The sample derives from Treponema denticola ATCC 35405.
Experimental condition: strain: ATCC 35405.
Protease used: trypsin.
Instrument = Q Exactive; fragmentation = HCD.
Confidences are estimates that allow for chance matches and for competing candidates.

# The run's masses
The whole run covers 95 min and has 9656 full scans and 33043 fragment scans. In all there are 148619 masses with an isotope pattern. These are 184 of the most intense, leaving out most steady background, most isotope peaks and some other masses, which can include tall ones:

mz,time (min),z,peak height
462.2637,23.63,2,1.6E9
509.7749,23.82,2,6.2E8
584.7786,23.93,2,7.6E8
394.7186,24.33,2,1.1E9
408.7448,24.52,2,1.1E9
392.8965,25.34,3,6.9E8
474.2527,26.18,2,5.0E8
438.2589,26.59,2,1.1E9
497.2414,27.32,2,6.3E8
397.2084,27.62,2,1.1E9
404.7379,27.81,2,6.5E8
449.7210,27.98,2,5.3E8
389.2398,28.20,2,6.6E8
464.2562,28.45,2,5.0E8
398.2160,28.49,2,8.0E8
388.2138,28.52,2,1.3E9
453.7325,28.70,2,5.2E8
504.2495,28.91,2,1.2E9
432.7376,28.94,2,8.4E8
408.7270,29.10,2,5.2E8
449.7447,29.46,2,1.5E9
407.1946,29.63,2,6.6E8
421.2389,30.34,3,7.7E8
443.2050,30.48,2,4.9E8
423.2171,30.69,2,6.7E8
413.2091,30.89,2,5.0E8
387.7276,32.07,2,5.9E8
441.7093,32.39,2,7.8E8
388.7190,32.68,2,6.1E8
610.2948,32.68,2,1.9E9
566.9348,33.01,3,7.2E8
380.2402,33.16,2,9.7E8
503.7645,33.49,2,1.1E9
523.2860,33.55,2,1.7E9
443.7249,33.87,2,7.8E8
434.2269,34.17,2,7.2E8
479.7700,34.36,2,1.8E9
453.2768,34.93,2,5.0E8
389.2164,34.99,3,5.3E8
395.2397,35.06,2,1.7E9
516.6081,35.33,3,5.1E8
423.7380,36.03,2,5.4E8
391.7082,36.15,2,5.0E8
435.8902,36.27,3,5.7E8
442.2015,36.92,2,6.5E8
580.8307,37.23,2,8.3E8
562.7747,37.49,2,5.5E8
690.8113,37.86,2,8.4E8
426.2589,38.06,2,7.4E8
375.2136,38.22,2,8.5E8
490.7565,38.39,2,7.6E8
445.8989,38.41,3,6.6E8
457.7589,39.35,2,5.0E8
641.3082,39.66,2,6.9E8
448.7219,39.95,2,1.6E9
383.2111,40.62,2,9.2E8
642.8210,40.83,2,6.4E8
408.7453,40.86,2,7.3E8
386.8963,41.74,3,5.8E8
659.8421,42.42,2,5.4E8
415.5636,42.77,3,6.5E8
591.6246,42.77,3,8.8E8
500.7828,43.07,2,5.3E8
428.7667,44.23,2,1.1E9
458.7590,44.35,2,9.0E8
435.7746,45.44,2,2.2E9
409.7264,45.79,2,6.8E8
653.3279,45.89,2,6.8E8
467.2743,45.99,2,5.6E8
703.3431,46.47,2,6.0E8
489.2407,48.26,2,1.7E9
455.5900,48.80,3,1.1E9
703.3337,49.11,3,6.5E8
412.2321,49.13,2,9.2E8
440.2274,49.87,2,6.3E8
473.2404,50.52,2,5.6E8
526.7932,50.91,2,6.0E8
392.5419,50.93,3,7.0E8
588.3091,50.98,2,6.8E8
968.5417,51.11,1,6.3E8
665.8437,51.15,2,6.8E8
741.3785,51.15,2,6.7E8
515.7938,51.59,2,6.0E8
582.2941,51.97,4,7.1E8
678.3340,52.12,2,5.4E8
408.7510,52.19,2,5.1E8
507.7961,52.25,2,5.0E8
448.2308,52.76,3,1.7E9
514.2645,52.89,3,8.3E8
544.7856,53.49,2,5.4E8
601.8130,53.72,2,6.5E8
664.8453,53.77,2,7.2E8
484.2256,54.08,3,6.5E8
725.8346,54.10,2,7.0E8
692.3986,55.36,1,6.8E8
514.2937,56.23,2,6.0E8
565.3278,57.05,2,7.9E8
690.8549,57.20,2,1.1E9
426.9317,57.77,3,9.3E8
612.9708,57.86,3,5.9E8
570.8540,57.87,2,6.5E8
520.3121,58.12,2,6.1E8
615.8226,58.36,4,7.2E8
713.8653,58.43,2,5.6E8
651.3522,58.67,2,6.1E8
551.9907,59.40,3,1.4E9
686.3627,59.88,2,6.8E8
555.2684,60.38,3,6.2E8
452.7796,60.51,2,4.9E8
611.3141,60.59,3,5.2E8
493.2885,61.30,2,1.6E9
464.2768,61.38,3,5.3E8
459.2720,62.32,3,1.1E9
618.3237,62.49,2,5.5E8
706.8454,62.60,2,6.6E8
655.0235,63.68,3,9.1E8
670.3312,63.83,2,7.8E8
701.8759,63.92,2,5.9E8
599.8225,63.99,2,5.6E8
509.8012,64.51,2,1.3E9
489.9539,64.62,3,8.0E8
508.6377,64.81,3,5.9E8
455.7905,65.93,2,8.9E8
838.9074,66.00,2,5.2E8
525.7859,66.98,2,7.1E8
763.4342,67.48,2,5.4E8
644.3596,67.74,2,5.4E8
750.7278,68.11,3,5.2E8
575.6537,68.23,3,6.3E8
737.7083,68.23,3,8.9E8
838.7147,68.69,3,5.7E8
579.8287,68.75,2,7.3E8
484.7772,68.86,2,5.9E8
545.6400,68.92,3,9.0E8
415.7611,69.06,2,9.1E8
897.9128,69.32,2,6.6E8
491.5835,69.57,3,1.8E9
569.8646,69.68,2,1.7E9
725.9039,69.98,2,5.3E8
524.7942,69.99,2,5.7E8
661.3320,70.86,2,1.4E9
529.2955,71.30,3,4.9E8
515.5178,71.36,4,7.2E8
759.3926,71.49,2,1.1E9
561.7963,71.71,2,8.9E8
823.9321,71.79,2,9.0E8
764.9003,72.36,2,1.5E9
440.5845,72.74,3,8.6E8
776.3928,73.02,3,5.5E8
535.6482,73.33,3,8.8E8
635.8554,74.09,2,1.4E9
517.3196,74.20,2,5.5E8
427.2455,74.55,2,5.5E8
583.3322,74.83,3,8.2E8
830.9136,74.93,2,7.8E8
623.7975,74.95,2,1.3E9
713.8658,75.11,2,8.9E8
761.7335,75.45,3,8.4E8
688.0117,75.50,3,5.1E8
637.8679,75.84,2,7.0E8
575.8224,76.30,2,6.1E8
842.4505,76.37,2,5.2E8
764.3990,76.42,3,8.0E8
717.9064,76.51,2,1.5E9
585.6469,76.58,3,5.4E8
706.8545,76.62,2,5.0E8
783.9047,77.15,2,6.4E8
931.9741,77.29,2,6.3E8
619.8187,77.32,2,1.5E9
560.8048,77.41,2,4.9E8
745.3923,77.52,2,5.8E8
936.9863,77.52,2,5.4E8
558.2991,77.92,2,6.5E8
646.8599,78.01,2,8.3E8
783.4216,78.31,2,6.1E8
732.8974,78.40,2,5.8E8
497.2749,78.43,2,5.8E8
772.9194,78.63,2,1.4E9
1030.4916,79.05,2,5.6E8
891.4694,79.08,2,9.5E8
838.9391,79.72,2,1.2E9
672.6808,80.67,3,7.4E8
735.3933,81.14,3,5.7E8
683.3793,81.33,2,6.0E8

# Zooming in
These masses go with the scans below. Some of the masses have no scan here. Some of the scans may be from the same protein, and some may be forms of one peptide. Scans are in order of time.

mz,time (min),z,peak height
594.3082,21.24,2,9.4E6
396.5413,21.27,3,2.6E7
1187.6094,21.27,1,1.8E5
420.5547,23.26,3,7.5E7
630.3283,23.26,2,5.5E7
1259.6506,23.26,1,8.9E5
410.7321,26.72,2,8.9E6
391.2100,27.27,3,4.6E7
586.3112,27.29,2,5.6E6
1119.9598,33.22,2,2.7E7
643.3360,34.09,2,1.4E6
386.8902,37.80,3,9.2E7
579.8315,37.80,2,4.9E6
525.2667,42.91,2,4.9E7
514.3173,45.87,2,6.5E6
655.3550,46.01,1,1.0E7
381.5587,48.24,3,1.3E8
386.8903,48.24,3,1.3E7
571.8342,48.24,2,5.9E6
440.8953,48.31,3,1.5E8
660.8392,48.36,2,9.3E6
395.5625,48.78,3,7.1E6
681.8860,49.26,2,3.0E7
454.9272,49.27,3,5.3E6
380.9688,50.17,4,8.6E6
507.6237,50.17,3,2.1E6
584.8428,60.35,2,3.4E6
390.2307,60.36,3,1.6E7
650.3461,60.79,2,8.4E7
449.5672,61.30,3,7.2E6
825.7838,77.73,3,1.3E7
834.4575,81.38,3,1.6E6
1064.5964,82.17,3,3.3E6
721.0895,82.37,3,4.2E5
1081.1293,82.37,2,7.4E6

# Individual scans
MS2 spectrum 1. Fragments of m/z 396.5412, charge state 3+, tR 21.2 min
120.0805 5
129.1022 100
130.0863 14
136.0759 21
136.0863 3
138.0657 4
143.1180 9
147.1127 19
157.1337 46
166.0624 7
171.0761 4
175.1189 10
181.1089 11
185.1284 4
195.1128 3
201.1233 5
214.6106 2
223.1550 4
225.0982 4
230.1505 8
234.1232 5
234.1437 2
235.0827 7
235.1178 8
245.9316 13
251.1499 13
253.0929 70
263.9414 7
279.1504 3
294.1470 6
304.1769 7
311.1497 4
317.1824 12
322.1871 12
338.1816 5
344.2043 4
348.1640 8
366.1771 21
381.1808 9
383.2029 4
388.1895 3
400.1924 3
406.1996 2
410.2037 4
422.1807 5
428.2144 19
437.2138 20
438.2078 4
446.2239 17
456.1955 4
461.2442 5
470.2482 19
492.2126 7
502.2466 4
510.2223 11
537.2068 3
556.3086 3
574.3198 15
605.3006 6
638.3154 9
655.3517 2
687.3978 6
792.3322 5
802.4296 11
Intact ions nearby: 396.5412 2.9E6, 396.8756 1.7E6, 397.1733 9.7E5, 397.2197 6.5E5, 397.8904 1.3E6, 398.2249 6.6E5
First choice: ALHDIKESM(+15.99)K
Confidence in the match: 99%
Peak annotations: 147.1127 is y1, 294.1470 is y2, 381.1808 is y3, 510.2223 is y4, 638.3154 is y5, 502.2466 is y8 2+, 185.1284 is b2, 322.1871 is b3, 437.2138 is b4, 129.1022 is y1-H2O, 130.0863 is y1-NH3, 230.1505 is y2-CH4SO, 317.1824 is y3-CH4SO, 446.2239 is y4-CH4SO, 492.2126 is y4-H2O, 574.3198 is y5-CH4SO, 311.1497 is y5-NH3 2+, 687.3978 is y6-CH4SO, 802.4296 is y7-CH4SO, 470.2482 is y8-CH4SO 2+, 304.1769 is b3-H2O, 157.1337 is a2, 366.1771 is int LHD

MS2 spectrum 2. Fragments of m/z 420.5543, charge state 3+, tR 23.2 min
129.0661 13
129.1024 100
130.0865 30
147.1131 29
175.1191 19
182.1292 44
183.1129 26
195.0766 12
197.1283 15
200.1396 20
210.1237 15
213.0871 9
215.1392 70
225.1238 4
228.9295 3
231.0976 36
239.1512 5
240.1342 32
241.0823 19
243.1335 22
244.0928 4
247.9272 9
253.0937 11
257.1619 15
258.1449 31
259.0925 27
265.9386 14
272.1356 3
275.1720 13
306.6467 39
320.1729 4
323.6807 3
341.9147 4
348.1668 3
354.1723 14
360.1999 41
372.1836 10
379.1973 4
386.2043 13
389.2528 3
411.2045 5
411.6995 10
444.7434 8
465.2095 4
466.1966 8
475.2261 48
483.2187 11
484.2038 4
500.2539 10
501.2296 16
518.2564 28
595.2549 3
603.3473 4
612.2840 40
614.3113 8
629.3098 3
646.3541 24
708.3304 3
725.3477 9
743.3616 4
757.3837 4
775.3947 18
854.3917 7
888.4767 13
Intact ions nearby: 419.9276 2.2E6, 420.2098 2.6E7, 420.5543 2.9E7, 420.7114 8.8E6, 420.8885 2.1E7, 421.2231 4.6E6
First choice: IEELEKNEQK
Confidence in the match: 99%
Peak annotations: 147.1131 is y1, 275.1720 is y2, 518.2564 is y4, 646.3541 is y5, 323.6807 is y5 2+, 775.3947 is y6, 888.4767 is y7, 444.7434 is y7 2+, 243.1335 is b2, 614.3113 is b5, 129.1024 is y1-H2O, 130.0865 is y1-NH3, 257.1619 is y2-H2O, 258.1449 is y2-NH3, 386.2043 is y3-H2O, 501.2296 is y4-NH3, 757.3837 is y6-H2O, 379.1973 is y6-H2O 2+, 225.1238 is b2-H2O, 215.1392 is a2

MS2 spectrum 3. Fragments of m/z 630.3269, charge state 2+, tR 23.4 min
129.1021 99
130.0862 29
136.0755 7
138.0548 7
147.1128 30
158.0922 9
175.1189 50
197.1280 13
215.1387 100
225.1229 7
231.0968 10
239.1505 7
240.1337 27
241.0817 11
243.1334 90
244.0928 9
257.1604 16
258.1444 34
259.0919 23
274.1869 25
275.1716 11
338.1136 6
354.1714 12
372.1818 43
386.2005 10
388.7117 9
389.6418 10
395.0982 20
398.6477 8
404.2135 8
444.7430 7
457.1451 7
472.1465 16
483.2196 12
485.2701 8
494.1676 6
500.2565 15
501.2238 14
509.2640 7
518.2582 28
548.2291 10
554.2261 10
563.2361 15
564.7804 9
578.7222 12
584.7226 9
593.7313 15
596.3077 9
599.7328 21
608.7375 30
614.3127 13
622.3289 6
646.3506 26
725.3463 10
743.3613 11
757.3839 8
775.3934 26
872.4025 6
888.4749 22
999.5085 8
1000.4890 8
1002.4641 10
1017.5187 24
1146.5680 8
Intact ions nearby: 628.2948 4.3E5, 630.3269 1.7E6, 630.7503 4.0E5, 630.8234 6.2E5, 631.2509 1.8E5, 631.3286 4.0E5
Same neutral mass as scan 2, at another charge and at about the same time. The peaks in common include scan 2's b2, y1, y2, y4, y5, y6, y7 and y7 2+.
First choice: IEELEKNEQK
Confidence in the match: 99%
Peak annotations: 147.1128 is y1, 275.1716 is y2, 404.2135 is y3, 518.2582 is y4, 646.3506 is y5, 775.3934 is y6, 888.4749 is y7, 444.7430 is y7 2+, 1017.5187 is y8, 509.2640 is y8 2+, 1146.5680 is y9, 243.1334 is b2, 372.1818 is b3, 129.1021 is y1-H2O, 130.0862 is y1-NH3, 257.1604 is y2-H2O, 258.1444 is y2-NH3, 386.2005 is y3-H2O, 501.2238 is y4-NH3, 757.3839 is y6-H2O, 999.5085 is y8-H2O, 1000.4890 is y8-NH3, 500.2565 is y8-H2O 2+, 564.7804 is y9-H2O 2+, 225.1229 is b2-H2O, 354.1714 is b3-H2O, 215.1387 is a2, 231.0968 is int EE-CO, 241.0817 is int EE-H2O, 244.0928 is int NE, 259.0919 is int EE, 485.2701 is int LEKN

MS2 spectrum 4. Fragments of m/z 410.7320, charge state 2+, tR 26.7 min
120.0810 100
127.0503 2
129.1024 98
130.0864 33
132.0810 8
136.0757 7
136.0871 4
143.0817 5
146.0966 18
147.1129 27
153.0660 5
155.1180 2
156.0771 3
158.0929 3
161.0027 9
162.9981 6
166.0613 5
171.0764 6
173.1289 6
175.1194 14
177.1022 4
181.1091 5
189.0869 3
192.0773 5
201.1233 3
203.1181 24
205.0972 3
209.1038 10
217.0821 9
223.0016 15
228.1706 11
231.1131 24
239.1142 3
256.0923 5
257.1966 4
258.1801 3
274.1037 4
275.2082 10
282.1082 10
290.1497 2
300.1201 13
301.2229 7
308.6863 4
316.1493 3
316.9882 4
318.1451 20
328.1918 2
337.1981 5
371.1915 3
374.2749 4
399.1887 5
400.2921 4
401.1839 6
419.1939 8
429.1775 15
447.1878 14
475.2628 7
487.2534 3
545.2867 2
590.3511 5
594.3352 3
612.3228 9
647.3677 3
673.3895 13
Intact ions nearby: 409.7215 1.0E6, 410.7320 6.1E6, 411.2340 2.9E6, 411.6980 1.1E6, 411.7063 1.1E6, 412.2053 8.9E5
First choice: (+26.02)-FGSEVKK
Confidence in the match: 50%
Peak annotations: 147.1129 is y1, 275.2082 is y2, 374.2749 is y3, 590.3511 is y5, 647.3677 is y6, 231.1131 is b2, 318.1451 is b3, 447.1878 is b4, 129.1024 is y1-H2O, 130.0864 is y1-NH3, 257.1966 is y2-H2O, 258.1801 is y2-NH3, 429.1775 is b4-H2O, 146.0966 is a1, 203.1181 is a2, 290.1497 is a3, 419.1939 is a4, 189.0869 is int SE-CO, 217.0821 is int SE, 228.1706 is int VK, 256.0923 is int GSE-H2O, 274.1037 is int GSE, 316.1493 is int SEV, 120.0810 is immonium F

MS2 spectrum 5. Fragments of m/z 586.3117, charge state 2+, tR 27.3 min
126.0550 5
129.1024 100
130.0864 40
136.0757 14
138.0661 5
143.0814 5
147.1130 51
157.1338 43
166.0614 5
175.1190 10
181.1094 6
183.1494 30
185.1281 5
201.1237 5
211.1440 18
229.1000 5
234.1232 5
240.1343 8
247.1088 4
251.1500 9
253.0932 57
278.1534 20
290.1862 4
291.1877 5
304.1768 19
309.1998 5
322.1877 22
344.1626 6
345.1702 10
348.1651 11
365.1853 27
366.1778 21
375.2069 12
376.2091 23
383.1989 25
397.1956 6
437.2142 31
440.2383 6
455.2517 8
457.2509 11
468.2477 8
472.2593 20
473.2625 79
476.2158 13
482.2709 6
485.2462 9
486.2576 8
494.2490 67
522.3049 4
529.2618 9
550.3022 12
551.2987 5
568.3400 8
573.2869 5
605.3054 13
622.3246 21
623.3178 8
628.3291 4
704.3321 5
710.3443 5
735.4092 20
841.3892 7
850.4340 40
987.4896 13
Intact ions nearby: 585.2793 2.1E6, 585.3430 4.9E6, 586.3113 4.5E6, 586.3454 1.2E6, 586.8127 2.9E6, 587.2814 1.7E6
Relative to scan 1, this peptide measures about 15.99 Da lighter. The peaks in common include scan 1's b2, b3, b4 and y1. Moved by the same mass, divided by the ion's charge: scan 1's y2 to 278.1534, y3 to 365.1853, y5 to 622.3246, y8 2+ to 494.2490.
First choice: ALHDIKESMK
Confidence in the match: 99%
Peak annotations: 147.1130 is y1, 278.1534 is y2, 365.1853 is y3, 622.3246 is y5, 735.4092 is y6, 850.4340 is y7, 987.4896 is y8, 494.2490 is y8 2+, 185.1281 is b2, 322.1877 is b3, 437.2142 is b4, 550.3022 is b5, 129.1024 is y1-H2O, 130.0864 is y1-NH3, 476.2158 is y4-H2O, 485.2462 is y8-H2O 2+, 304.1768 is b3-H2O, 157.1338 is a2, 522.3049 is a5, 251.1500 is int LH, 253.0932 is int HD, 366.1778 is int LHD, 486.2576 is int DIKE

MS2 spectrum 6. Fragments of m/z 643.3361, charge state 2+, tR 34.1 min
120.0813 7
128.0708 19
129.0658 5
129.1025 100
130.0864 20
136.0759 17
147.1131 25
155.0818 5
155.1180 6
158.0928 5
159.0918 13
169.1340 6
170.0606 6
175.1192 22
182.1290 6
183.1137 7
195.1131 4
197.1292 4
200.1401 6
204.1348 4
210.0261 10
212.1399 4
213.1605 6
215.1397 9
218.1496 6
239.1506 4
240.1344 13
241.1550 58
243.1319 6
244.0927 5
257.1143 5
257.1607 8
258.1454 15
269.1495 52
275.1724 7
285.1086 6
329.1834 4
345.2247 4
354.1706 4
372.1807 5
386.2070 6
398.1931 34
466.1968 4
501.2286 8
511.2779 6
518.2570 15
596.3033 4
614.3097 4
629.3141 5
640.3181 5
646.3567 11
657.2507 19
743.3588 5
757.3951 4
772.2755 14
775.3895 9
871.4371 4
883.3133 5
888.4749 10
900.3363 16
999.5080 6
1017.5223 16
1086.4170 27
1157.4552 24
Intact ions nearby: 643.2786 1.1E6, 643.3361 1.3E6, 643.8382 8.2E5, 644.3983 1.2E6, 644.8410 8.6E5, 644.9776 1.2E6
Relative to scan 2, the neutral mass is about 26.02 Da heavier. The peaks in common include that scan's y1, y2, y4, y5, y6 and y7. Shifted by that mass: scan 2's b2 to 269.1495, b5 to 640.3181.
First choice: (+26.02)-IEELEKNEQK
Confidence in the match: 85%
Peak annotations: 147.1131 is y1, 275.1724 is y2, 518.2570 is y4, 646.3567 is y5, 775.3895 is y6, 888.4749 is y7, 1017.5223 is y8, 269.1495 is b2, 398.1931 is b3, 511.2779 is b4, 640.3181 is b5, 129.1025 is y1-H2O, 130.0864 is y1-NH3, 257.1607 is y2-H2O, 258.1454 is y2-NH3, 386.2070 is y3-H2O, 501.2286 is y4-NH3, 757.3951 is y6-H2O, 999.5080 is y8-H2O, 241.1550 is a2, 215.1397 is int EL-CO, 243.1319 is int EL, 244.0927 is int NE

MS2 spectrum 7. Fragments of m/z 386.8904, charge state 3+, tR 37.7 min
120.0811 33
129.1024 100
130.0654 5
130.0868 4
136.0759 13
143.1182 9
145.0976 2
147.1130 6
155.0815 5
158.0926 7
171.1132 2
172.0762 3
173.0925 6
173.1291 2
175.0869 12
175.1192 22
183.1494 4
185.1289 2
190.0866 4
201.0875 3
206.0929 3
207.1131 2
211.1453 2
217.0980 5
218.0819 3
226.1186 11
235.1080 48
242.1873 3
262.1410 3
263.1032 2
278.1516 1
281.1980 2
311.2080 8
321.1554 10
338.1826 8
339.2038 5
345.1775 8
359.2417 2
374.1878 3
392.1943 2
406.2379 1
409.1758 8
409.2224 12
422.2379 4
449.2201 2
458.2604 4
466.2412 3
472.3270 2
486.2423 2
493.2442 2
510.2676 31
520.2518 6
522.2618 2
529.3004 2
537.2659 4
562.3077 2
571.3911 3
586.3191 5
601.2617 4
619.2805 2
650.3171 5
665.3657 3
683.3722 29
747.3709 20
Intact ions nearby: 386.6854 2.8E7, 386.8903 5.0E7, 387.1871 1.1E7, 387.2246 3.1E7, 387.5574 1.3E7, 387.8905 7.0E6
First choice: IGLKPGAIM(+15.99)DK
Confidence in the match: 90%
Peak annotations: 147.1130 is y1, 262.1410 is y2, 409.1758 is y3, 522.2618 is y4, 650.3171 is y6, 747.3709 is y7, 374.1878 is y7 2+, 171.1132 is b2, 129.1024 is y1-H2O, 130.0868 is y1-NH3, 345.1775 is y3-CH4SO, 458.2604 is y4-CH4SO, 529.3004 is y5-CH4SO, 586.3191 is y6-CH4SO, 683.3722 is y7-CH4SO, 143.1182 is a2

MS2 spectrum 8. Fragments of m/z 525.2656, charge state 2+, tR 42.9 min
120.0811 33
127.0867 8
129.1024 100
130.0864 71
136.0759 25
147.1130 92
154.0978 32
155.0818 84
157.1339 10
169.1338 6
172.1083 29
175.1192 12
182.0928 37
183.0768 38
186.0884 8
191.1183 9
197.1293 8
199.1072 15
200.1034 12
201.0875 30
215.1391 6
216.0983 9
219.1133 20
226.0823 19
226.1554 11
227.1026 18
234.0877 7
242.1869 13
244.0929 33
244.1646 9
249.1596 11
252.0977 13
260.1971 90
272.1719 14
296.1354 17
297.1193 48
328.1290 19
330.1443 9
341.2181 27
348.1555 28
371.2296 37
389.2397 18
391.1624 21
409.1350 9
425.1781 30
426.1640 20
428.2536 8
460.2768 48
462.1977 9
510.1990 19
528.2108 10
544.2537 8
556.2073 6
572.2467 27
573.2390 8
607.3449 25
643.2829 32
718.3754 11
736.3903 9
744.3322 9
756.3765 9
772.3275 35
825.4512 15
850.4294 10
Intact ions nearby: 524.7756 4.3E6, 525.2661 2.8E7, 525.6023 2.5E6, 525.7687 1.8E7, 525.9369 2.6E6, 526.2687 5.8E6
First choice: QANEFAELK
Confidence in the match: 99%
Peak annotations: 147.1130 is y1, 260.1971 is y2, 389.2397 is y3, 460.2768 is y4, 607.3449 is y5, 736.3903 is y6, 850.4294 is y7, 200.1034 is b2, 129.1024 is y1-H2O, 130.0864 is y1-NH3, 242.1869 is y2-H2O, 371.2296 is y3-H2O, 718.3754 is y6-H2O, 182.0928 is b2-H2O, 183.0768 is b2-NH3, 296.1354 is b3-H2O, 297.1193 is b3-NH3, 425.1781 is b4-H2O, 426.1640 is b4-NH3, 572.2467 is b5-H2O, 643.2829 is b6-H2O, 772.3275 is b7-H2O, 172.1083 is a2, 186.0884 is int AN, 191.1183 is int FA-CO, 201.0875 is int AE, 216.0983 is int NE-CO, 219.1133 is int FA, 226.0823 is int NE-H2O, 244.0929 is int NE, 330.1443 is int EFA-H2O, 348.1555 is int EFA, 391.1624 is int NEF, 462.1977 is int ANEF, 120.0811 is immonium F

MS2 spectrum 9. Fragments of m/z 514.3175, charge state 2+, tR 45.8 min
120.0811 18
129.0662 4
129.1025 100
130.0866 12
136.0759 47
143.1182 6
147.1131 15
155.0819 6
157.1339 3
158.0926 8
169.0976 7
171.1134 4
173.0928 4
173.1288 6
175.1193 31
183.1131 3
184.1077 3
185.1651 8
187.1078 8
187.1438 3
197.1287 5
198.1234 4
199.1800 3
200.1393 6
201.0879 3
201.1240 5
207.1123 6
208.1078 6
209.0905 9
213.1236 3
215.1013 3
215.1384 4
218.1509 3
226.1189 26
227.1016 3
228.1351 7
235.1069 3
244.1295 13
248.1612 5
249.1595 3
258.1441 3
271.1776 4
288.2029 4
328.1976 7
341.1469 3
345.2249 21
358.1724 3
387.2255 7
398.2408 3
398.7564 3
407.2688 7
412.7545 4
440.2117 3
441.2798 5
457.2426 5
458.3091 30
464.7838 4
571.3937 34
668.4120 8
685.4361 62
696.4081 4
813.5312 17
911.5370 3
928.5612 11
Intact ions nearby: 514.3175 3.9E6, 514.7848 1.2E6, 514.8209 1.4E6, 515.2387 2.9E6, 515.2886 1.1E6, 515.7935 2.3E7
First choice: VDKNLLGIR
Confidence in the match: 99%
Peak annotations: 175.1193 is y1, 288.2029 is y2, 345.2249 is y3, 458.3091 is y4, 571.3937 is y5, 685.4361 is y6, 813.5312 is y7, 407.2688 is y7 2+, 928.5612 is y8, 464.7838 is y8 2+, 215.1013 is b2, 457.2426 is b4, 158.0926 is y1-NH3, 271.1776 is y2-NH3, 328.1976 is y3-NH3, 441.2798 is y4-NH3, 668.4120 is y6-NH3, 398.7564 is y7-NH3 2+, 911.5370 is y8-NH3, 440.2117 is b4-NH3, 187.1078 is a2, 143.1182 is int LG-CO, 171.1134 is int LG, 200.1393 is int NL-CO, 228.1351 is int NL, 244.1295 is int DK, 358.1724 is int DKN, 398.2408 is int NLLG

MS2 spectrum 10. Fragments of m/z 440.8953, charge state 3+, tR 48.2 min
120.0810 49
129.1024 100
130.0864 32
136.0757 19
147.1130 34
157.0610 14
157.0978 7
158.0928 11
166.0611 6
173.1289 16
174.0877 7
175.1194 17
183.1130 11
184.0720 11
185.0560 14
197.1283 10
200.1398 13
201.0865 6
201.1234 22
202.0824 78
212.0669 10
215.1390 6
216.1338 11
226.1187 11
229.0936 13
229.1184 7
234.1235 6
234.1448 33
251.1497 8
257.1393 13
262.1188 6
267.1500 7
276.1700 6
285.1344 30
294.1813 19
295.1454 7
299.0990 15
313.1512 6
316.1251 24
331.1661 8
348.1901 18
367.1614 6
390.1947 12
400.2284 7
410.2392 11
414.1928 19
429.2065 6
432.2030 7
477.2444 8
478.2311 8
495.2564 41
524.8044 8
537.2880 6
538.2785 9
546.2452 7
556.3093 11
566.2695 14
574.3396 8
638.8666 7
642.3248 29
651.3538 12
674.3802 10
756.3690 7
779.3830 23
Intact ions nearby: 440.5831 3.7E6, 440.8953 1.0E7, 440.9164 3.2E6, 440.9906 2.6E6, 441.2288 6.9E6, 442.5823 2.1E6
First choice: ISNNIHFFNSK
Confidence in the match: 99%
Peak annotations: 147.1130 is y1, 234.1448 is y2, 348.1901 is y3, 495.2564 is y4, 642.3248 is y5, 779.3830 is y6, 390.1947 is y6 2+, 201.1234 is b2, 429.2065 is b4, 129.1024 is y1-H2O, 130.0864 is y1-NH3, 216.1338 is y2-H2O, 477.2444 is y4-H2O, 478.2311 is y4-NH3, 313.1512 is y5-NH3 2+, 183.1130 is b2-H2O, 173.1289 is a2, 316.1251 is int SNN, 432.2030 is int HFF, 546.2452 is int HFFN, 120.0810 is immonium F

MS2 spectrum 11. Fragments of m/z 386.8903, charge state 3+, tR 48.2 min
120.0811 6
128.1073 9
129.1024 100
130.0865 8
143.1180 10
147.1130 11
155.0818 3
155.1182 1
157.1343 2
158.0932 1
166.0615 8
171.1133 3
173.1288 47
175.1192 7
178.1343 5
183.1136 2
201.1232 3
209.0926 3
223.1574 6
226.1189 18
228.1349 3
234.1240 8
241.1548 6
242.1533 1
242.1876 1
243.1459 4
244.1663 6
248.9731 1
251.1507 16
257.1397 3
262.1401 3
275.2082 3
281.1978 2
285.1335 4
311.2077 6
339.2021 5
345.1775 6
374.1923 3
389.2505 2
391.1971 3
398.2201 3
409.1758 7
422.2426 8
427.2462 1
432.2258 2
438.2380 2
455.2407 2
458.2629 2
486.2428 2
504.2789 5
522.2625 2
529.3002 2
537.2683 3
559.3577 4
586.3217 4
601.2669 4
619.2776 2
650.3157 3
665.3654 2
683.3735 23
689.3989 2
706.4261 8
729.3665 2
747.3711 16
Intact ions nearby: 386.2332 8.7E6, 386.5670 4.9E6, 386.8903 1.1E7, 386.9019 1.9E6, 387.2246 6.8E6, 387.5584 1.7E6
Same precursor as scan 7, but 11 min later. Shared peaks include scan 7's b2, y1, y2, y3, y4, y6, y7 and y7 2+.
First choice: IGLKPGAIM(+15.99)DK
Confidence in the match: 99%
Peak annotations: 147.1130 is y1, 262.1401 is y2, 409.1758 is y3, 522.2625 is y4, 650.3157 is y6, 747.3711 is y7, 374.1923 is y7 2+, 438.2380 is y8 2+, 171.1133 is b2, 129.1024 is y1-H2O, 130.0865 is y1-NH3, 345.1775 is y3-CH4SO, 458.2629 is y4-CH4SO, 529.3002 is y5-CH4SO, 586.3217 is y6-CH4SO, 683.3735 is y7-CH4SO, 729.3665 is y7-H2O, 143.1180 is a2

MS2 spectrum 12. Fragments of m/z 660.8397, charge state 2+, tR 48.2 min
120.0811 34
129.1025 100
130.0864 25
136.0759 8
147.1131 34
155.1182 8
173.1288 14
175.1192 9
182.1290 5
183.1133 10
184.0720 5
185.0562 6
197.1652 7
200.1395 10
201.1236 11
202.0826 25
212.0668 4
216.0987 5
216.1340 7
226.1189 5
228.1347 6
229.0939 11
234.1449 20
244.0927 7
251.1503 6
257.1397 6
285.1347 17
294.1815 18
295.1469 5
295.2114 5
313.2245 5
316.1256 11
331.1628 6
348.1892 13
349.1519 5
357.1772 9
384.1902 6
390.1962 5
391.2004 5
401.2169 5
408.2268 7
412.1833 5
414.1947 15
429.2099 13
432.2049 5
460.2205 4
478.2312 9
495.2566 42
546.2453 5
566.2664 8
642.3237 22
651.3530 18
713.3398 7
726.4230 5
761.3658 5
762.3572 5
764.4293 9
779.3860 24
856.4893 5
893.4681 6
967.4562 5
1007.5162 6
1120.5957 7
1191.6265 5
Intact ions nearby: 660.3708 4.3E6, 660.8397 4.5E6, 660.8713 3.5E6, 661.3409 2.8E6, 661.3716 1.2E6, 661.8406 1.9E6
The same neutral mass as scan 10, in a different charge state and at about the same time. The peaks in common include scan 10's b4, y1, y2, y3, y4, y5, y6 and y6 2+.
First choice: ISNNIHFFNSK
Confidence in the match: 99%
Peak annotations: 147.1131 is y1, 234.1449 is y2, 348.1892 is y3, 495.2566 is y4, 642.3237 is y5, 779.3860 is y6, 390.1962 is y6 2+, 201.1236 is b2, 429.2099 is b4, 129.1025 is y1-H2O, 130.0864 is y1-NH3, 216.1340 is y2-H2O, 331.1628 is y3-NH3, 478.2312 is y4-NH3, 762.3572 is y6-NH3, 183.1133 is b2-H2O, 412.1833 is b4-NH3, 173.1288 is a2, 401.2169 is a4, 184.0720 is int SN-H2O, 202.0826 is int SN, 228.1347 is int NI, 229.0939 is int NN, 251.1503 is int IH, 257.1397 is int HF-CO, 285.1347 is int HF, 295.1469 is int FF, 316.1256 is int SNN, 349.1519 is int FNS, 432.2049 is int HFF, 546.2453 is int HFFN, 120.0811 is immonium F
Likely also present: KALNELGVSNFK, charge 2, m/z 660.37; its peaks: 200.1395 is b2, 294.1815 is y2, 313.2245 is b3, 408.2268 is y3, 764.4293 is y7, 893.4681 is y8, 1007.5162 is y9, 1120.5957 is y10

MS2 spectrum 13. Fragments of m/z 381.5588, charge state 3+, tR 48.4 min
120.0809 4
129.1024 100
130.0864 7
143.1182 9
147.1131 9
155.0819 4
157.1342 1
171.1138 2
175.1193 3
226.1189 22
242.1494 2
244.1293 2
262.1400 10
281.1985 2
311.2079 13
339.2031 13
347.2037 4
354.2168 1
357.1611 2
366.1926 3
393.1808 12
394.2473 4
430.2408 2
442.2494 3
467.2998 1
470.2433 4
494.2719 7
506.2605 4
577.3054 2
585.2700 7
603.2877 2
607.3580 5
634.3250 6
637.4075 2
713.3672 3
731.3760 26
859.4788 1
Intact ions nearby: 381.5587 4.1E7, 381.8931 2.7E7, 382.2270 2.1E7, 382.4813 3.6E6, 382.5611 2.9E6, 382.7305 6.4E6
Relative to scan 11, this peptide measures about 15.99 Da lighter. Shared peaks include scan 11's b2, y1 and y2. Moved by the same mass, divided by the ion's charge: scan 11's y3 to 393.1808, y4 to 506.2605, y6 to 634.3250, y7 to 731.3760, y7 2+ to 366.1926.
First choice: IGLKPGAIMDK
Confidence in the match: 99%
Peak annotations: 147.1131 is y1, 262.1400 is y2, 393.1808 is y3, 506.2605 is y4, 577.3054 is y5, 634.3250 is y6, 731.3760 is y7, 366.1926 is y7 2+, 859.4788 is y8, 430.2408 is y8 2+, 171.1138 is b2, 637.4075 is b7, 129.1024 is y1-H2O, 130.0864 is y1-NH3, 244.1293 is y2-H2O, 713.3672 is y7-H2O, 143.1182 is a2, 226.1189 is int PGA, 242.1494 is int GAI, 339.2031 is int PGAI, 354.2168 is int KPGA, 470.2433 is int PGAIM, 585.2700 is int PGAIMD

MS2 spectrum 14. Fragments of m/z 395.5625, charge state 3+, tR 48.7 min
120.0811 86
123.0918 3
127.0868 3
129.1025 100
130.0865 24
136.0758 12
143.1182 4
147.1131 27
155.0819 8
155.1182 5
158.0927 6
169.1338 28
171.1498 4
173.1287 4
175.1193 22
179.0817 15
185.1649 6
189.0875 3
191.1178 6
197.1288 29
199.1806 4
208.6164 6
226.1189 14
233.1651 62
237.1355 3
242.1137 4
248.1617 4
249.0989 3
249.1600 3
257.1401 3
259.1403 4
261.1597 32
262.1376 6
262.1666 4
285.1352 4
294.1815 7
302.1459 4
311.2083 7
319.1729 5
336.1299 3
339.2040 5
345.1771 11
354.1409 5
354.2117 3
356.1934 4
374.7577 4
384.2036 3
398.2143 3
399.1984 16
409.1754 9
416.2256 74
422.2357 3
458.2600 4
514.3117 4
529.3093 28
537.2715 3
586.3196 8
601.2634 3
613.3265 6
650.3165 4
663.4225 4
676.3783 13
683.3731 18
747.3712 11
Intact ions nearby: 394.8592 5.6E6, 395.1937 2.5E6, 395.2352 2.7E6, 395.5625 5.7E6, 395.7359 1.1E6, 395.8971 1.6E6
Against scan 7, the neutral mass is about 26.02 Da heavier. The peaks in common include scan 7's y1, y2, y3, y6 and y7. Shifted by that mass: scan 7's b2 to 197.1288.
First choice: (+26.02)-IGLKPGAIM(+15.99)DK
Confidence in the match: 85%
Peak annotations: 147.1131 is y1, 262.1376 is y2, 409.1754 is y3, 650.3165 is y6, 747.3712 is y7, 197.1288 is b2, 663.4225 is b7, 129.1025 is y1-H2O, 130.0865 is y1-NH3, 345.1771 is y3-CH4SO, 458.2600 is y4-CH4SO, 586.3196 is y6-CH4SO, 683.3731 is y7-CH4SO, 169.1338 is a2

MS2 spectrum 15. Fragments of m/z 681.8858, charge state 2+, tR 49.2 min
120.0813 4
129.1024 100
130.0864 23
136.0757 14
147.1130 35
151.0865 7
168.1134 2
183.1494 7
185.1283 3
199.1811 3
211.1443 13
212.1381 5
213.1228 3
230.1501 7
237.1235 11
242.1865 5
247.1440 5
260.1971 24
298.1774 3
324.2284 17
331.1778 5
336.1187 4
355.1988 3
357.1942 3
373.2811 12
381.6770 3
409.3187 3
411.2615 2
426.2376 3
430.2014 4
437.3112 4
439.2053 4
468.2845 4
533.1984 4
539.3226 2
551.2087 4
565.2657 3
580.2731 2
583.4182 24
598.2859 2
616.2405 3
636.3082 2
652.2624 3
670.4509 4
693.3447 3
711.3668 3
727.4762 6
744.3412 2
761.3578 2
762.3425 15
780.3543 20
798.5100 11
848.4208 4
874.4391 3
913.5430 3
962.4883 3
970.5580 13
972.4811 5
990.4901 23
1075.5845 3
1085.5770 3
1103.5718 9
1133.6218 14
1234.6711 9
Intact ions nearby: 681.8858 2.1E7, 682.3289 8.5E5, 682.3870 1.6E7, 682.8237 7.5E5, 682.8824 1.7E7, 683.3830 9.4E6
First choice: KTYGDAGSPLLLK
Confidence in the match: 99%
Peak annotations: 147.1130 is y1, 260.1971 is y2, 373.2811 is y3, 583.4182 is y5, 670.4509 is y6, 727.4762 is y7, 798.5100 is y8, 913.5430 is y9, 970.5580 is y10, 1133.6218 is y11, 1234.6711 is y12, 230.1501 is b2, 565.2657 is b5, 780.3543 is b8, 439.2053 is b9 2+, 990.4901 is b10, 1103.5718 is b11, 129.1024 is y1-H2O, 130.0864 is y1-NH3, 242.1865 is y2-H2O, 212.1381 is b2-H2O, 213.1228 is b2-NH3, 762.3425 is b8-H2O, 381.6770 is b8-H2O 2+, 430.2014 is b9-H2O 2+, 972.4811 is b10-H2O, 1075.5845 is a11, 183.1494 is int PL-CO, 211.1443 is int PL, 298.1774 is int SPL, 324.2284 is int PLL, 336.1187 is int YGD, 355.1988 is int GSPL, 411.2615 is int SPLL, 437.3112 is int PLLL, 136.0757 is immonium Y

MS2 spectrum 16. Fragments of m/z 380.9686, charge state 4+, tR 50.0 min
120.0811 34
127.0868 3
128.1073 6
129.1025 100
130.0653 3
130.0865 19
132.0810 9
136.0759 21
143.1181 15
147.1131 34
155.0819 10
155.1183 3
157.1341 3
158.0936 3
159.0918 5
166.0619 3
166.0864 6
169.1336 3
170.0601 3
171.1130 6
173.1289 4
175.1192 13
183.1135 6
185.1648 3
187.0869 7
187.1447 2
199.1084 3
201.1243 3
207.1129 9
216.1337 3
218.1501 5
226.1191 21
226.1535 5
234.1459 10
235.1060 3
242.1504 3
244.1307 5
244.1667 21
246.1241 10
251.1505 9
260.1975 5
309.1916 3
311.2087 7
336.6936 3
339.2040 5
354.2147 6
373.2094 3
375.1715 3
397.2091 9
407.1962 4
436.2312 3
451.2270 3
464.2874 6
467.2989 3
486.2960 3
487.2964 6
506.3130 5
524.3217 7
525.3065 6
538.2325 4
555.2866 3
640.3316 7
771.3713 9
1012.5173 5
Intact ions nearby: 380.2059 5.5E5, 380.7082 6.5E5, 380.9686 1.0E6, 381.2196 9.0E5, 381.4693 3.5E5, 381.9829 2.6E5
Compared with scan 13, the neutral mass is about 378.19 Da heavier. The peaks in common include scan 13's b2 and y1. Moved by the same mass, divided by the ion's charge: scan 13's y2 to 640.3316 (y5 here), y3 to 771.3713 (y6 here), y6 to 1012.5173 (y9 here), y7 2+ to 555.2866 (y10 2+ here).
First choice: IGLKPGAIMDKYSK
Confidence in the match: 99%
Peak annotations: 147.1131 is y1, 234.1459 is y2, 397.2091 is y3, 199.1084 is y3 2+, 525.3065 is y4, 640.3316 is y5, 771.3713 is y6, 1012.5173 is y9, 555.2866 is y10 2+, 171.1130 is b2, 129.1025 is y1-H2O, 130.0865 is y1-NH3, 216.1337 is y2-H2O, 143.1181 is a2, 226.1191 is int PGA, 242.1504 is int GAI, 339.2040 is int PGAI, 354.2147 is int KPGA, 375.1715 is int MDK, 407.1962 is int DKY, 538.2325 is int MDKY, 136.0759 is immonium Y

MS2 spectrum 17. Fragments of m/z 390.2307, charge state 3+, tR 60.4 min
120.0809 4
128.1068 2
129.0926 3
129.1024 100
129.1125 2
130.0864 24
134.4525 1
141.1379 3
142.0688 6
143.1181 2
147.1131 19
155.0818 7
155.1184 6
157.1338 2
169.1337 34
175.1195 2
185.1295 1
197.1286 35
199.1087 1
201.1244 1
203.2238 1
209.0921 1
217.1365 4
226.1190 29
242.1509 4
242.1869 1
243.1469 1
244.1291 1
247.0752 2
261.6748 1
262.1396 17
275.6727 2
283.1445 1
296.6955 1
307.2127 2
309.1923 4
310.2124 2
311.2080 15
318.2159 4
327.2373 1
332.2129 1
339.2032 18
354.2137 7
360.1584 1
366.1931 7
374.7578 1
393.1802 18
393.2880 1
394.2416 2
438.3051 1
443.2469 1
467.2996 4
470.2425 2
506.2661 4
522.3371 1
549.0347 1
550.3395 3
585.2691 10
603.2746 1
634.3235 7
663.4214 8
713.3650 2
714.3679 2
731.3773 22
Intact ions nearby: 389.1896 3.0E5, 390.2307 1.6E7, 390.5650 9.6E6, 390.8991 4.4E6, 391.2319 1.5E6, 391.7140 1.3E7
Against scan 14, this peptide measures about 16.00 Da lighter. The peaks in common include scan 14's b2, b7, y1 and y2. Shifted by that mass: that scan's y3 to 393.1802, y6 to 634.3235, y7 to 731.3773.
First choice: (+26.02)-IGLKPGAIMDK
Confidence in the match: 85%
Peak annotations: 147.1131 is y1, 262.1396 is y2, 393.1802 is y3, 506.2661 is y4, 634.3235 is y6, 731.3773 is y7, 366.1931 is y7 2+, 197.1286 is b2, 310.2124 is b3, 438.3051 is b4, 296.6955 is b6 2+, 663.4214 is b7, 332.2129 is b7 2+, 129.1024 is y1-H2O, 130.0864 is y1-NH3, 244.1291 is y2-H2O, 713.3650 is y7-H2O, 169.1337 is a2, 155.0818 is int PG, 157.1338 is int AI-CO, 185.1295 is int AI, 226.1190 is int PGA, 242.1509 is int GAI, 242.1869 is int LK, 247.0752 is int MD, 339.2032 is int PGAI, 354.2137 is int KPGA, 360.1584 is int IMD, 470.2425 is int PGAIM, 585.2691 is int PGAIMD

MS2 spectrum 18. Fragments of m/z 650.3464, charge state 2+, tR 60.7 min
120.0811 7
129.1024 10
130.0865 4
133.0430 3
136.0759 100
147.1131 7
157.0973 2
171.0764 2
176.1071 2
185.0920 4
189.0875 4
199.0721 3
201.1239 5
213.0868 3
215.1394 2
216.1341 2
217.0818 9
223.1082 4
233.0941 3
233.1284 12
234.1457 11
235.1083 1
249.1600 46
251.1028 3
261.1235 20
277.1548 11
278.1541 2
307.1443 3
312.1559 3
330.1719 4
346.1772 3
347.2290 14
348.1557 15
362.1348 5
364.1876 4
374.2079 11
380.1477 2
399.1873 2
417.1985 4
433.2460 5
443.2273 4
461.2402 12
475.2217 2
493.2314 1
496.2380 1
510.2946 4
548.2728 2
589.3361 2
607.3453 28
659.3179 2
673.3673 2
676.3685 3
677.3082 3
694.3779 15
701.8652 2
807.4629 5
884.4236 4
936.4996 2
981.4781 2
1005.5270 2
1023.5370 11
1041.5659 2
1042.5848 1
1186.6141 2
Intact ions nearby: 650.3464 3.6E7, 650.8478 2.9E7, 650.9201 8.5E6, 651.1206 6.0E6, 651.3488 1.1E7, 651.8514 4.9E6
First choice: IYSEISPYLSK
Confidence in the match: 99%
Peak annotations: 147.1131 is y1, 234.1457 is y2, 347.2290 is y3, 510.2946 is y4, 607.3453 is y5, 694.3779 is y6, 807.4629 is y7, 936.4996 is y8, 1023.5370 is y9, 1186.6141 is y10, 277.1548 is b2, 364.1876 is b3, 493.2314 is b4, 129.1024 is y1-H2O, 130.0865 is y1-NH3, 216.1341 is y2-H2O, 589.3361 is y5-H2O, 676.3685 is y6-H2O, 1005.5270 is y9-H2O, 346.1772 is b3-H2O, 475.2217 is b4-H2O, 249.1600 is a2, 157.0973 is int SP-CO, 185.0920 is int SP, 189.0875 is int SE-CO, 199.0721 is int SE-H2O, 201.1239 is int IS, 217.0818 is int SE, 223.1082 is int YS-CO, 233.0941 is int YS-H2O, 233.1284 is int PY-CO, 251.1028 is int YS, 261.1235 is int PY, 348.1557 is int SPY, 362.1348 is int YSE-H2O, 374.2079 is int PYL, 380.1477 is int YSE, 417.1985 is int SEIS, 461.2402 is int ISPY, 136.0759 is immonium Y

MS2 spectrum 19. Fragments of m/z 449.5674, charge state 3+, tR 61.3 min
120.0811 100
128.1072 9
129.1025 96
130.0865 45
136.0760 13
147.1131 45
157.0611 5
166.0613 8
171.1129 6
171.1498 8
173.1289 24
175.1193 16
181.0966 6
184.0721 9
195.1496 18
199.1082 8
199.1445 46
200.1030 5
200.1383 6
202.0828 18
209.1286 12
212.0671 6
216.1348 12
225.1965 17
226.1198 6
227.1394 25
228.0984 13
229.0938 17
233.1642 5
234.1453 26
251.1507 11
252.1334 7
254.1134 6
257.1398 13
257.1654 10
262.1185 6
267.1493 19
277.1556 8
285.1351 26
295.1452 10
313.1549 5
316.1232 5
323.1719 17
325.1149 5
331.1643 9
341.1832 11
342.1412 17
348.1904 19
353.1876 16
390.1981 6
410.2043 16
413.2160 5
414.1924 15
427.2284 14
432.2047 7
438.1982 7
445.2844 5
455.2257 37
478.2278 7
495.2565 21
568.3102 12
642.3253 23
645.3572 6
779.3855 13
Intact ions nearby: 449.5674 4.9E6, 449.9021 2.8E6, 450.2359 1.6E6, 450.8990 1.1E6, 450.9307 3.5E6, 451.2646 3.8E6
Relative to scan 12, this peptide measures about 26.02 Da heavier. Recurring here: that scan's y1, y2, y3, y4, y5, y6 and y6 2+. Moved by the same mass: that scan's b2 to 227.1394, b4 to 455.2257.
First choice: (+26.02)-ISNNIHFFNSK
Confidence in the match: 90%
Peak annotations: 147.1131 is y1, 234.1453 is y2, 348.1904 is y3, 495.2565 is y4, 642.3253 is y5, 779.3855 is y6, 390.1981 is y6 2+, 227.1394 is b2, 341.1832 is b3, 455.2257 is b4, 568.3102 is b5, 353.1876 is b6 2+, 129.1025 is y1-H2O, 130.0865 is y1-NH3, 216.1348 is y2-H2O, 331.1643 is y3-NH3, 478.2278 is y4-NH3, 313.1549 is y5-NH3 2+, 209.1286 is b2-H2O, 323.1719 is b3-H2O, 438.1982 is b4-NH3, 199.1445 is a2, 427.2284 is a4, 184.0721 is int SN-H2O, 202.0828 is int SN, 229.0938 is int NN, 251.1507 is int IH, 257.1398 is int HF-CO, 262.1185 is int FN, 267.1493 is int FF-CO, 285.1351 is int HF, 295.1452 is int FF, 316.1232 is int SNN, 432.2047 is int HFF, 120.0811 is immonium F

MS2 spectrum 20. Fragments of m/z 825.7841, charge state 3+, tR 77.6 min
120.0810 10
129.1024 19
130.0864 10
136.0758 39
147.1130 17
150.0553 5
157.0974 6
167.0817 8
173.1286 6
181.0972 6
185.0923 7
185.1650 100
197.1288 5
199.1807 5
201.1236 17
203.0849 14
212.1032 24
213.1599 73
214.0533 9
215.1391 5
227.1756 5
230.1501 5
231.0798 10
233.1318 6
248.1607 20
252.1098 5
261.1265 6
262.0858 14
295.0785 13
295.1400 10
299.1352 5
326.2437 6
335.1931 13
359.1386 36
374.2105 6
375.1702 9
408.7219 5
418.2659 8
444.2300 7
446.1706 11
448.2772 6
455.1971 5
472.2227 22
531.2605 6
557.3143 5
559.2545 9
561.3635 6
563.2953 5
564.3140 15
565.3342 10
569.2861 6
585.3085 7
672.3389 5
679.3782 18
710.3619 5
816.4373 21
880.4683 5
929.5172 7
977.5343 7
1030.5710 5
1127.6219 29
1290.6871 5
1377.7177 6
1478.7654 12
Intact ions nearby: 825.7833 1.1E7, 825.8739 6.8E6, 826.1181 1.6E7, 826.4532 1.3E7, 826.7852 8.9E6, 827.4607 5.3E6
First choice: LVISPNM(+15.99)LITSYPTLHNFGLTK
Confidence in the match: 99%
Peak annotations: 147.1130 is y1, 248.1607 is y2, 418.2659 is y4, 565.3342 is y5, 679.3782 is y6, 816.4373 is y7, 408.7219 is y7 2+, 929.5172 is y8, 1030.5710 is y9, 1127.6219 is y10, 564.3140 is y10 2+, 1290.6871 is y11, 1377.7177 is y12, 1478.7654 is y13, 213.1599 is b2, 326.2437 is b3, 129.1024 is y1-H2O, 130.0864 is y1-NH3, 230.1501 is y2-H2O, 201.1236 is y4-NH3 2+, 185.1650 is a2, 157.0974 is int SP-CO, 167.0817 is int SP-H2O, 185.0923 is int SP, 197.1288 is int IT-H2O, 199.1807 is int LI-CO, 212.1032 is int PN, 215.1391 is int IT, 227.1756 is int LI, 233.1318 is int M(+15.99)L-CO, 252.1098 is int HN, 261.1265 is int M(+15.99)L, 262.0858 is int NM(+15.99), 299.1352 is int SPN, 359.1386 is int PNM(+15.99), 374.2105 is int M(+15.99)LI, 375.1702 is int NM(+15.99)L, 446.1706 is int SPNM(+15.99), 472.2227 is int PNM(+15.99)L, 563.2953 is int PTLHN, 585.3085 is int PNM(+15.99)LI, 710.3619 is int PTLHNF, 120.0810 is immonium F, 136.0758 is immonium Y

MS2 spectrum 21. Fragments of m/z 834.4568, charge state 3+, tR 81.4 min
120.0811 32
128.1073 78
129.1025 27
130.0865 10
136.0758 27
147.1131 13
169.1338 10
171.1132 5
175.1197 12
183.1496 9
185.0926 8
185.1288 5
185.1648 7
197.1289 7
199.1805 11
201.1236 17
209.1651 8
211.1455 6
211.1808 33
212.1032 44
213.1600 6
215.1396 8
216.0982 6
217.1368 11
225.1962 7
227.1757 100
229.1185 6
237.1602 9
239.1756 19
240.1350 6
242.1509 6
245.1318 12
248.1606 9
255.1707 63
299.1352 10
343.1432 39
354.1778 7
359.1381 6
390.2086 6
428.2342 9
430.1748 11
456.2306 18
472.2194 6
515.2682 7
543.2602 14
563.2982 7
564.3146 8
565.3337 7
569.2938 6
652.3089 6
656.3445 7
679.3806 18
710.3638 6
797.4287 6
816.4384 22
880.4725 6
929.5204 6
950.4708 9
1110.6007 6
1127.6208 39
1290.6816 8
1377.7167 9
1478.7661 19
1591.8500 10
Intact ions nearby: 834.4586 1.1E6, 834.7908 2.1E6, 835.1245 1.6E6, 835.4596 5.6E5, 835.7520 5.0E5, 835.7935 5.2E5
Compared with scan 20, the neutral mass is about 26.02 Da heavier. The peaks in common include that scan's y6, y7, y8, y10, y10 2+, y11, y12 and y13.
First choice: (+42.01)-LVISPNMLITSYPTLHNFGLTK
Confidence in the match: 85%
Peak annotations: 147.1131 is y1, 248.1606 is y2, 565.3337 is y5, 679.3806 is y6, 816.4384 is y7, 929.5204 is y8, 1127.6208 is y10, 564.3146 is y10 2+, 1290.6816 is y11, 1377.7167 is y12, 1478.7661 is y13, 1591.8500 is y14, 255.1707 is b2, 797.4287 is b7, 129.1025 is y1-H2O, 130.0865 is y1-NH3, 201.1236 is y4-NH3 2+, 1110.6007 is y10-NH3, 237.1602 is b2-H2O, 128.1073 is a1, 227.1757 is a2, 171.1132 is int GL, 185.0926 is int SP, 185.1648 is int VI-CO, 197.1289 is int IT-H2O, 212.1032 is int PN, 213.1600 is int VI, 215.1396 is int IT, 217.1368 is int ML-CO, 245.1318 is int ML, 299.1352 is int SPN, 343.1432 is int PNM, 430.1748 is int SPNM, 456.2306 is int PNML, 563.2982 is int PTLHN, 710.3638 is int PTLHNF, 120.0811 is immonium F, 136.0758 is immonium Y

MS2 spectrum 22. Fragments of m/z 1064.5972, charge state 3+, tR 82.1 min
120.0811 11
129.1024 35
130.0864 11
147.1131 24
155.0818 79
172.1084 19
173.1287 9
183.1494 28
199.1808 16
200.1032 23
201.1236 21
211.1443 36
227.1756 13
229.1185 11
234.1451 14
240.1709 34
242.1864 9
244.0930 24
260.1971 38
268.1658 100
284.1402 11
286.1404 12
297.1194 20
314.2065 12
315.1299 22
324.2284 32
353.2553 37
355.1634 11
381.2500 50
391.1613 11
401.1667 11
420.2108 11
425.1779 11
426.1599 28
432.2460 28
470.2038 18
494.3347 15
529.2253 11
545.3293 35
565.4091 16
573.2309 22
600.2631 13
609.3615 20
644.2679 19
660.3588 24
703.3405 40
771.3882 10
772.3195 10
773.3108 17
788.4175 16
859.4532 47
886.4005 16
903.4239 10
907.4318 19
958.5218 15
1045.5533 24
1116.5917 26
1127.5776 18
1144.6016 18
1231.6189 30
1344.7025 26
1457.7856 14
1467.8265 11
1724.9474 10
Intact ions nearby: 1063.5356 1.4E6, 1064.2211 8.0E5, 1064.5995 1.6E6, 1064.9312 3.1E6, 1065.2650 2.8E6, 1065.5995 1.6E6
Against scan 8, this peptide measures about 2142.25 Da heavier. The peaks in common include that scan's b2, y1 and y2.
First choice: QANEFAELKLPILPGIIIDASVAQDLGDIK
Confidence in the match: 99%
Peak annotations: 147.1131 is y1, 260.1971 is y2, 432.2460 is y4, 545.3293 is y5, 660.3588 is y6, 788.4175 is y7, 859.4532 is y8, 958.5218 is y9, 1045.5533 is y10, 1116.5917 is y11, 1231.6189 is y12, 1344.7025 is y13, 1457.7856 is y14, 1724.9474 is y17, 200.1032 is b2, 903.4239 is b8, 1144.6016 is b10, 1467.8265 is b13, 129.1024 is y1-H2O, 130.0864 is y1-NH3, 242.1864 is y2-H2O, 771.3882 is y7-NH3, 297.1194 is b3-NH3, 425.1779 is b4-H2O, 426.1599 is b4-NH3, 573.2309 is b5-NH3, 644.2679 is b6-NH3, 773.3108 is b7-NH3, 886.4005 is b8-NH3, 1127.5776 is b10-NH3, 172.1084 is a2, 155.0818 is int PG, 183.1494 is int LP-CO, 199.1808 is int IL-CO, 201.1236 is int ID-CO, 211.1443 is int LP, 227.1756 is int IL, 229.1185 is int ID, 244.0930 is int NE, 268.1658 is int LPG, 286.1404 is int DLG, 315.1299 is int ANE, 324.2284 is int LPI, 381.2500 is int ILPG, 391.1613 is int NEF, 401.1667 is int DLGD, 494.3347 is int PGIII, 609.3615 is int PGIIID, 120.0811 is immonium F

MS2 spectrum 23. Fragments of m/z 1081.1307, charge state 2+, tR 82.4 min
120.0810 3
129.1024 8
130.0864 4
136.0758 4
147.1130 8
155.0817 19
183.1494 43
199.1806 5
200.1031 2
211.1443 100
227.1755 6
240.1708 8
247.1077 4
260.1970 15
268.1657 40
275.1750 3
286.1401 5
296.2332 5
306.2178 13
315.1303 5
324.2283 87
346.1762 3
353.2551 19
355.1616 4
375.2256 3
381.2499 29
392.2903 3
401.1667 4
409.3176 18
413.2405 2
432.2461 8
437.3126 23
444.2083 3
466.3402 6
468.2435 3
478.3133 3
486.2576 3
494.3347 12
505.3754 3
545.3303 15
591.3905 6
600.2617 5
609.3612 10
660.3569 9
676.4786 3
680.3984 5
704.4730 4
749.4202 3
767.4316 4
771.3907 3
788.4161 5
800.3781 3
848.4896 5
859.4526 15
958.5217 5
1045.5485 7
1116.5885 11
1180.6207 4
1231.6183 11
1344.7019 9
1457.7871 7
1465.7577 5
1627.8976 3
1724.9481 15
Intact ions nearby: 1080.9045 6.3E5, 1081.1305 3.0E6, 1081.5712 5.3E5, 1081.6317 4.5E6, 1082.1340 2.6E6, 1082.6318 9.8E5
Relative to scan 22, this peptide measures about 1030.52 Da lighter. Recurring here: that scan's y8, y9, y10, y11, y12, y13, y14 and y17. Shifted by that mass: that scan's b13 to 437.3126 (b4 here).
First choice: LPILPGIIIDASVAQDLGDIK
Confidence in the match: 99%
Peak annotations: 147.1130 is y1, 260.1970 is y2, 375.2256 is y3, 432.2461 is y4, 545.3303 is y5, 660.3569 is y6, 788.4161 is y7, 859.4526 is y8, 958.5217 is y9, 1045.5485 is y10, 1116.5885 is y11, 1231.6183 is y12, 1344.7019 is y13, 1457.7871 is y14, 1627.8976 is y16, 1724.9481 is y17, 211.1443 is b2, 324.2283 is b3, 437.3126 is b4, 591.3905 is b6, 704.4730 is b7, 129.1024 is y1-H2O, 130.0864 is y1-NH3, 771.3907 is y7-NH3, 306.2178 is b3-H2O, 183.1494 is a2, 296.2332 is a3, 409.3176 is a4, 676.4786 is a7, 155.0817 is int PG, 199.1806 is int IL-CO, 200.1031 is int AQ, 227.1755 is int IL, 268.1657 is int LPG, 286.1401 is int DLG, 315.1303 is int AQD, 381.2499 is int ILPG, 401.1667 is int DLGD, 413.2405 is int IIDA, 494.3347 is int PGIII, 609.3612 is int PGIIID

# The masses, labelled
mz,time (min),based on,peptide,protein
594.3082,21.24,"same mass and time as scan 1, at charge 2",ALHDIKESM(+15.99)K,"Pyruvate, phosphate dikinase (Q73PF5)"
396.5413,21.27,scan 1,ALHDIKESM(+15.99)K,"Pyruvate, phosphate dikinase (Q73PF5)"
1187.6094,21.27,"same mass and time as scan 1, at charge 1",ALHDIKESM(+15.99)K,"Pyruvate, phosphate dikinase (Q73PF5)"
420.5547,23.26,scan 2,IEELEKNEQK,"Pyruvate, phosphate dikinase (Q73PF5)"
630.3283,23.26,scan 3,IEELEKNEQK,"Pyruvate, phosphate dikinase (Q73PF5)"
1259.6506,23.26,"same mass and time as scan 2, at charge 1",IEELEKNEQK,"Pyruvate, phosphate dikinase (Q73PF5)"
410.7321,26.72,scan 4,(+26.02)-FGSEVKK (uncertain),"Pyruvate, phosphate dikinase (Q73PF5), if the peptide is right"
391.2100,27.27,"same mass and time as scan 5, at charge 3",ALHDIKESMK,"Pyruvate, phosphate dikinase (Q73PF5)"
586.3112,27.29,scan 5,ALHDIKESMK,"Pyruvate, phosphate dikinase (Q73PF5)"
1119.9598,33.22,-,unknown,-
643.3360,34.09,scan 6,(+26.02)-IEELEKNEQK,"Pyruvate, phosphate dikinase (Q73PF5)"
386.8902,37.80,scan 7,IGLKPGAIM(+15.99)DK,"Pyruvate, phosphate dikinase (Q73PF5)"
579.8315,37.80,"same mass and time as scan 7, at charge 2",IGLKPGAIM(+15.99)DK,"Pyruvate, phosphate dikinase (Q73PF5)"
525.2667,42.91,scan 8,QANEFAELK,"Pyruvate, phosphate dikinase (Q73PF5)"
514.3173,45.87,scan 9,VDKNLLGIR,"Pyruvate, phosphate dikinase (Q73PF5)"
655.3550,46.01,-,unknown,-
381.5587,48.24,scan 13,IGLKPGAIMDK,"Pyruvate, phosphate dikinase (Q73PF5)"
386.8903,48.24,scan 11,IGLKPGAIM(+15.99)DK,"Pyruvate, phosphate dikinase (Q73PF5)"
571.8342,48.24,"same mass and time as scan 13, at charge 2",IGLKPGAIMDK,"Pyruvate, phosphate dikinase (Q73PF5)"
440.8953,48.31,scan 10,ISNNIHFFNSK,"Pyruvate, phosphate dikinase (Q73PF5)"
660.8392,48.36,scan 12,ISNNIHFFNSK,"Pyruvate, phosphate dikinase (Q73PF5)"
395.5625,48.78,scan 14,(+26.02)-IGLKPGAIM(+15.99)DK,"Pyruvate, phosphate dikinase (Q73PF5)"
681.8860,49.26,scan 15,KTYGDAGSPLLLK,"Pyruvate, phosphate dikinase (Q73PF5)"
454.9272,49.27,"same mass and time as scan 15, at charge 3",KTYGDAGSPLLLK,"Pyruvate, phosphate dikinase (Q73PF5)"
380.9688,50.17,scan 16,IGLKPGAIMDKYSK,"Pyruvate, phosphate dikinase (Q73PF5)"
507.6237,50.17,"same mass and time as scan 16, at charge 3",IGLKPGAIMDKYSK,"Pyruvate, phosphate dikinase (Q73PF5)"
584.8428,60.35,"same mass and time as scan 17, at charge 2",(+26.02)-IGLKPGAIMDK,"Pyruvate, phosphate dikinase (Q73PF5)"
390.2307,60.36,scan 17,(+26.02)-IGLKPGAIMDK,"Pyruvate, phosphate dikinase (Q73PF5)"
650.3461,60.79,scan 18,IYSEISPYLSK,"Pyruvate, phosphate dikinase (Q73PF5)"
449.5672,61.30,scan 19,(+26.02)-ISNNIHFFNSK,"Pyruvate, phosphate dikinase (Q73PF5)"
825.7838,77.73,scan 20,LVISPNM(+15.99)LITSYPTLHNFGLTK,"Pyruvate, phosphate dikinase (Q73PF5)"
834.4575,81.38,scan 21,(+42.01)-LVISPNMLITSYPTLHNFGLTK,"Pyruvate, phosphate dikinase (Q73PF5)"
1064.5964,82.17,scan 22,QANEFAELKLPILPGIIIDASVAQDLGDIK,"Pyruvate, phosphate dikinase (Q73PF5)"
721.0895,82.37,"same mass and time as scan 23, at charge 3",LPILPGIIIDASVAQDLGDIK,"Pyruvate, phosphate dikinase (Q73PF5)"
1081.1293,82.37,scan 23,LPILPGIIIDASVAQDLGDIK,"Pyruvate, phosphate dikinase (Q73PF5)"

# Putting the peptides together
- Scans 1, 2, 3, 5, 6, 7, 8, 9, 10, 11, 12, 13, 14, 15, 16, 17, 18, 19, 20, 21, 22 and 23: 12 peptides of Pyruvate, phosphate dikinase (TDE_0844, Q73PF5). These scans cover residues 3-13, 20-28, 31-71, 78-112, 145-154, 161-170 and 174-187 of its 935 residues. Scan 4 may belong here too.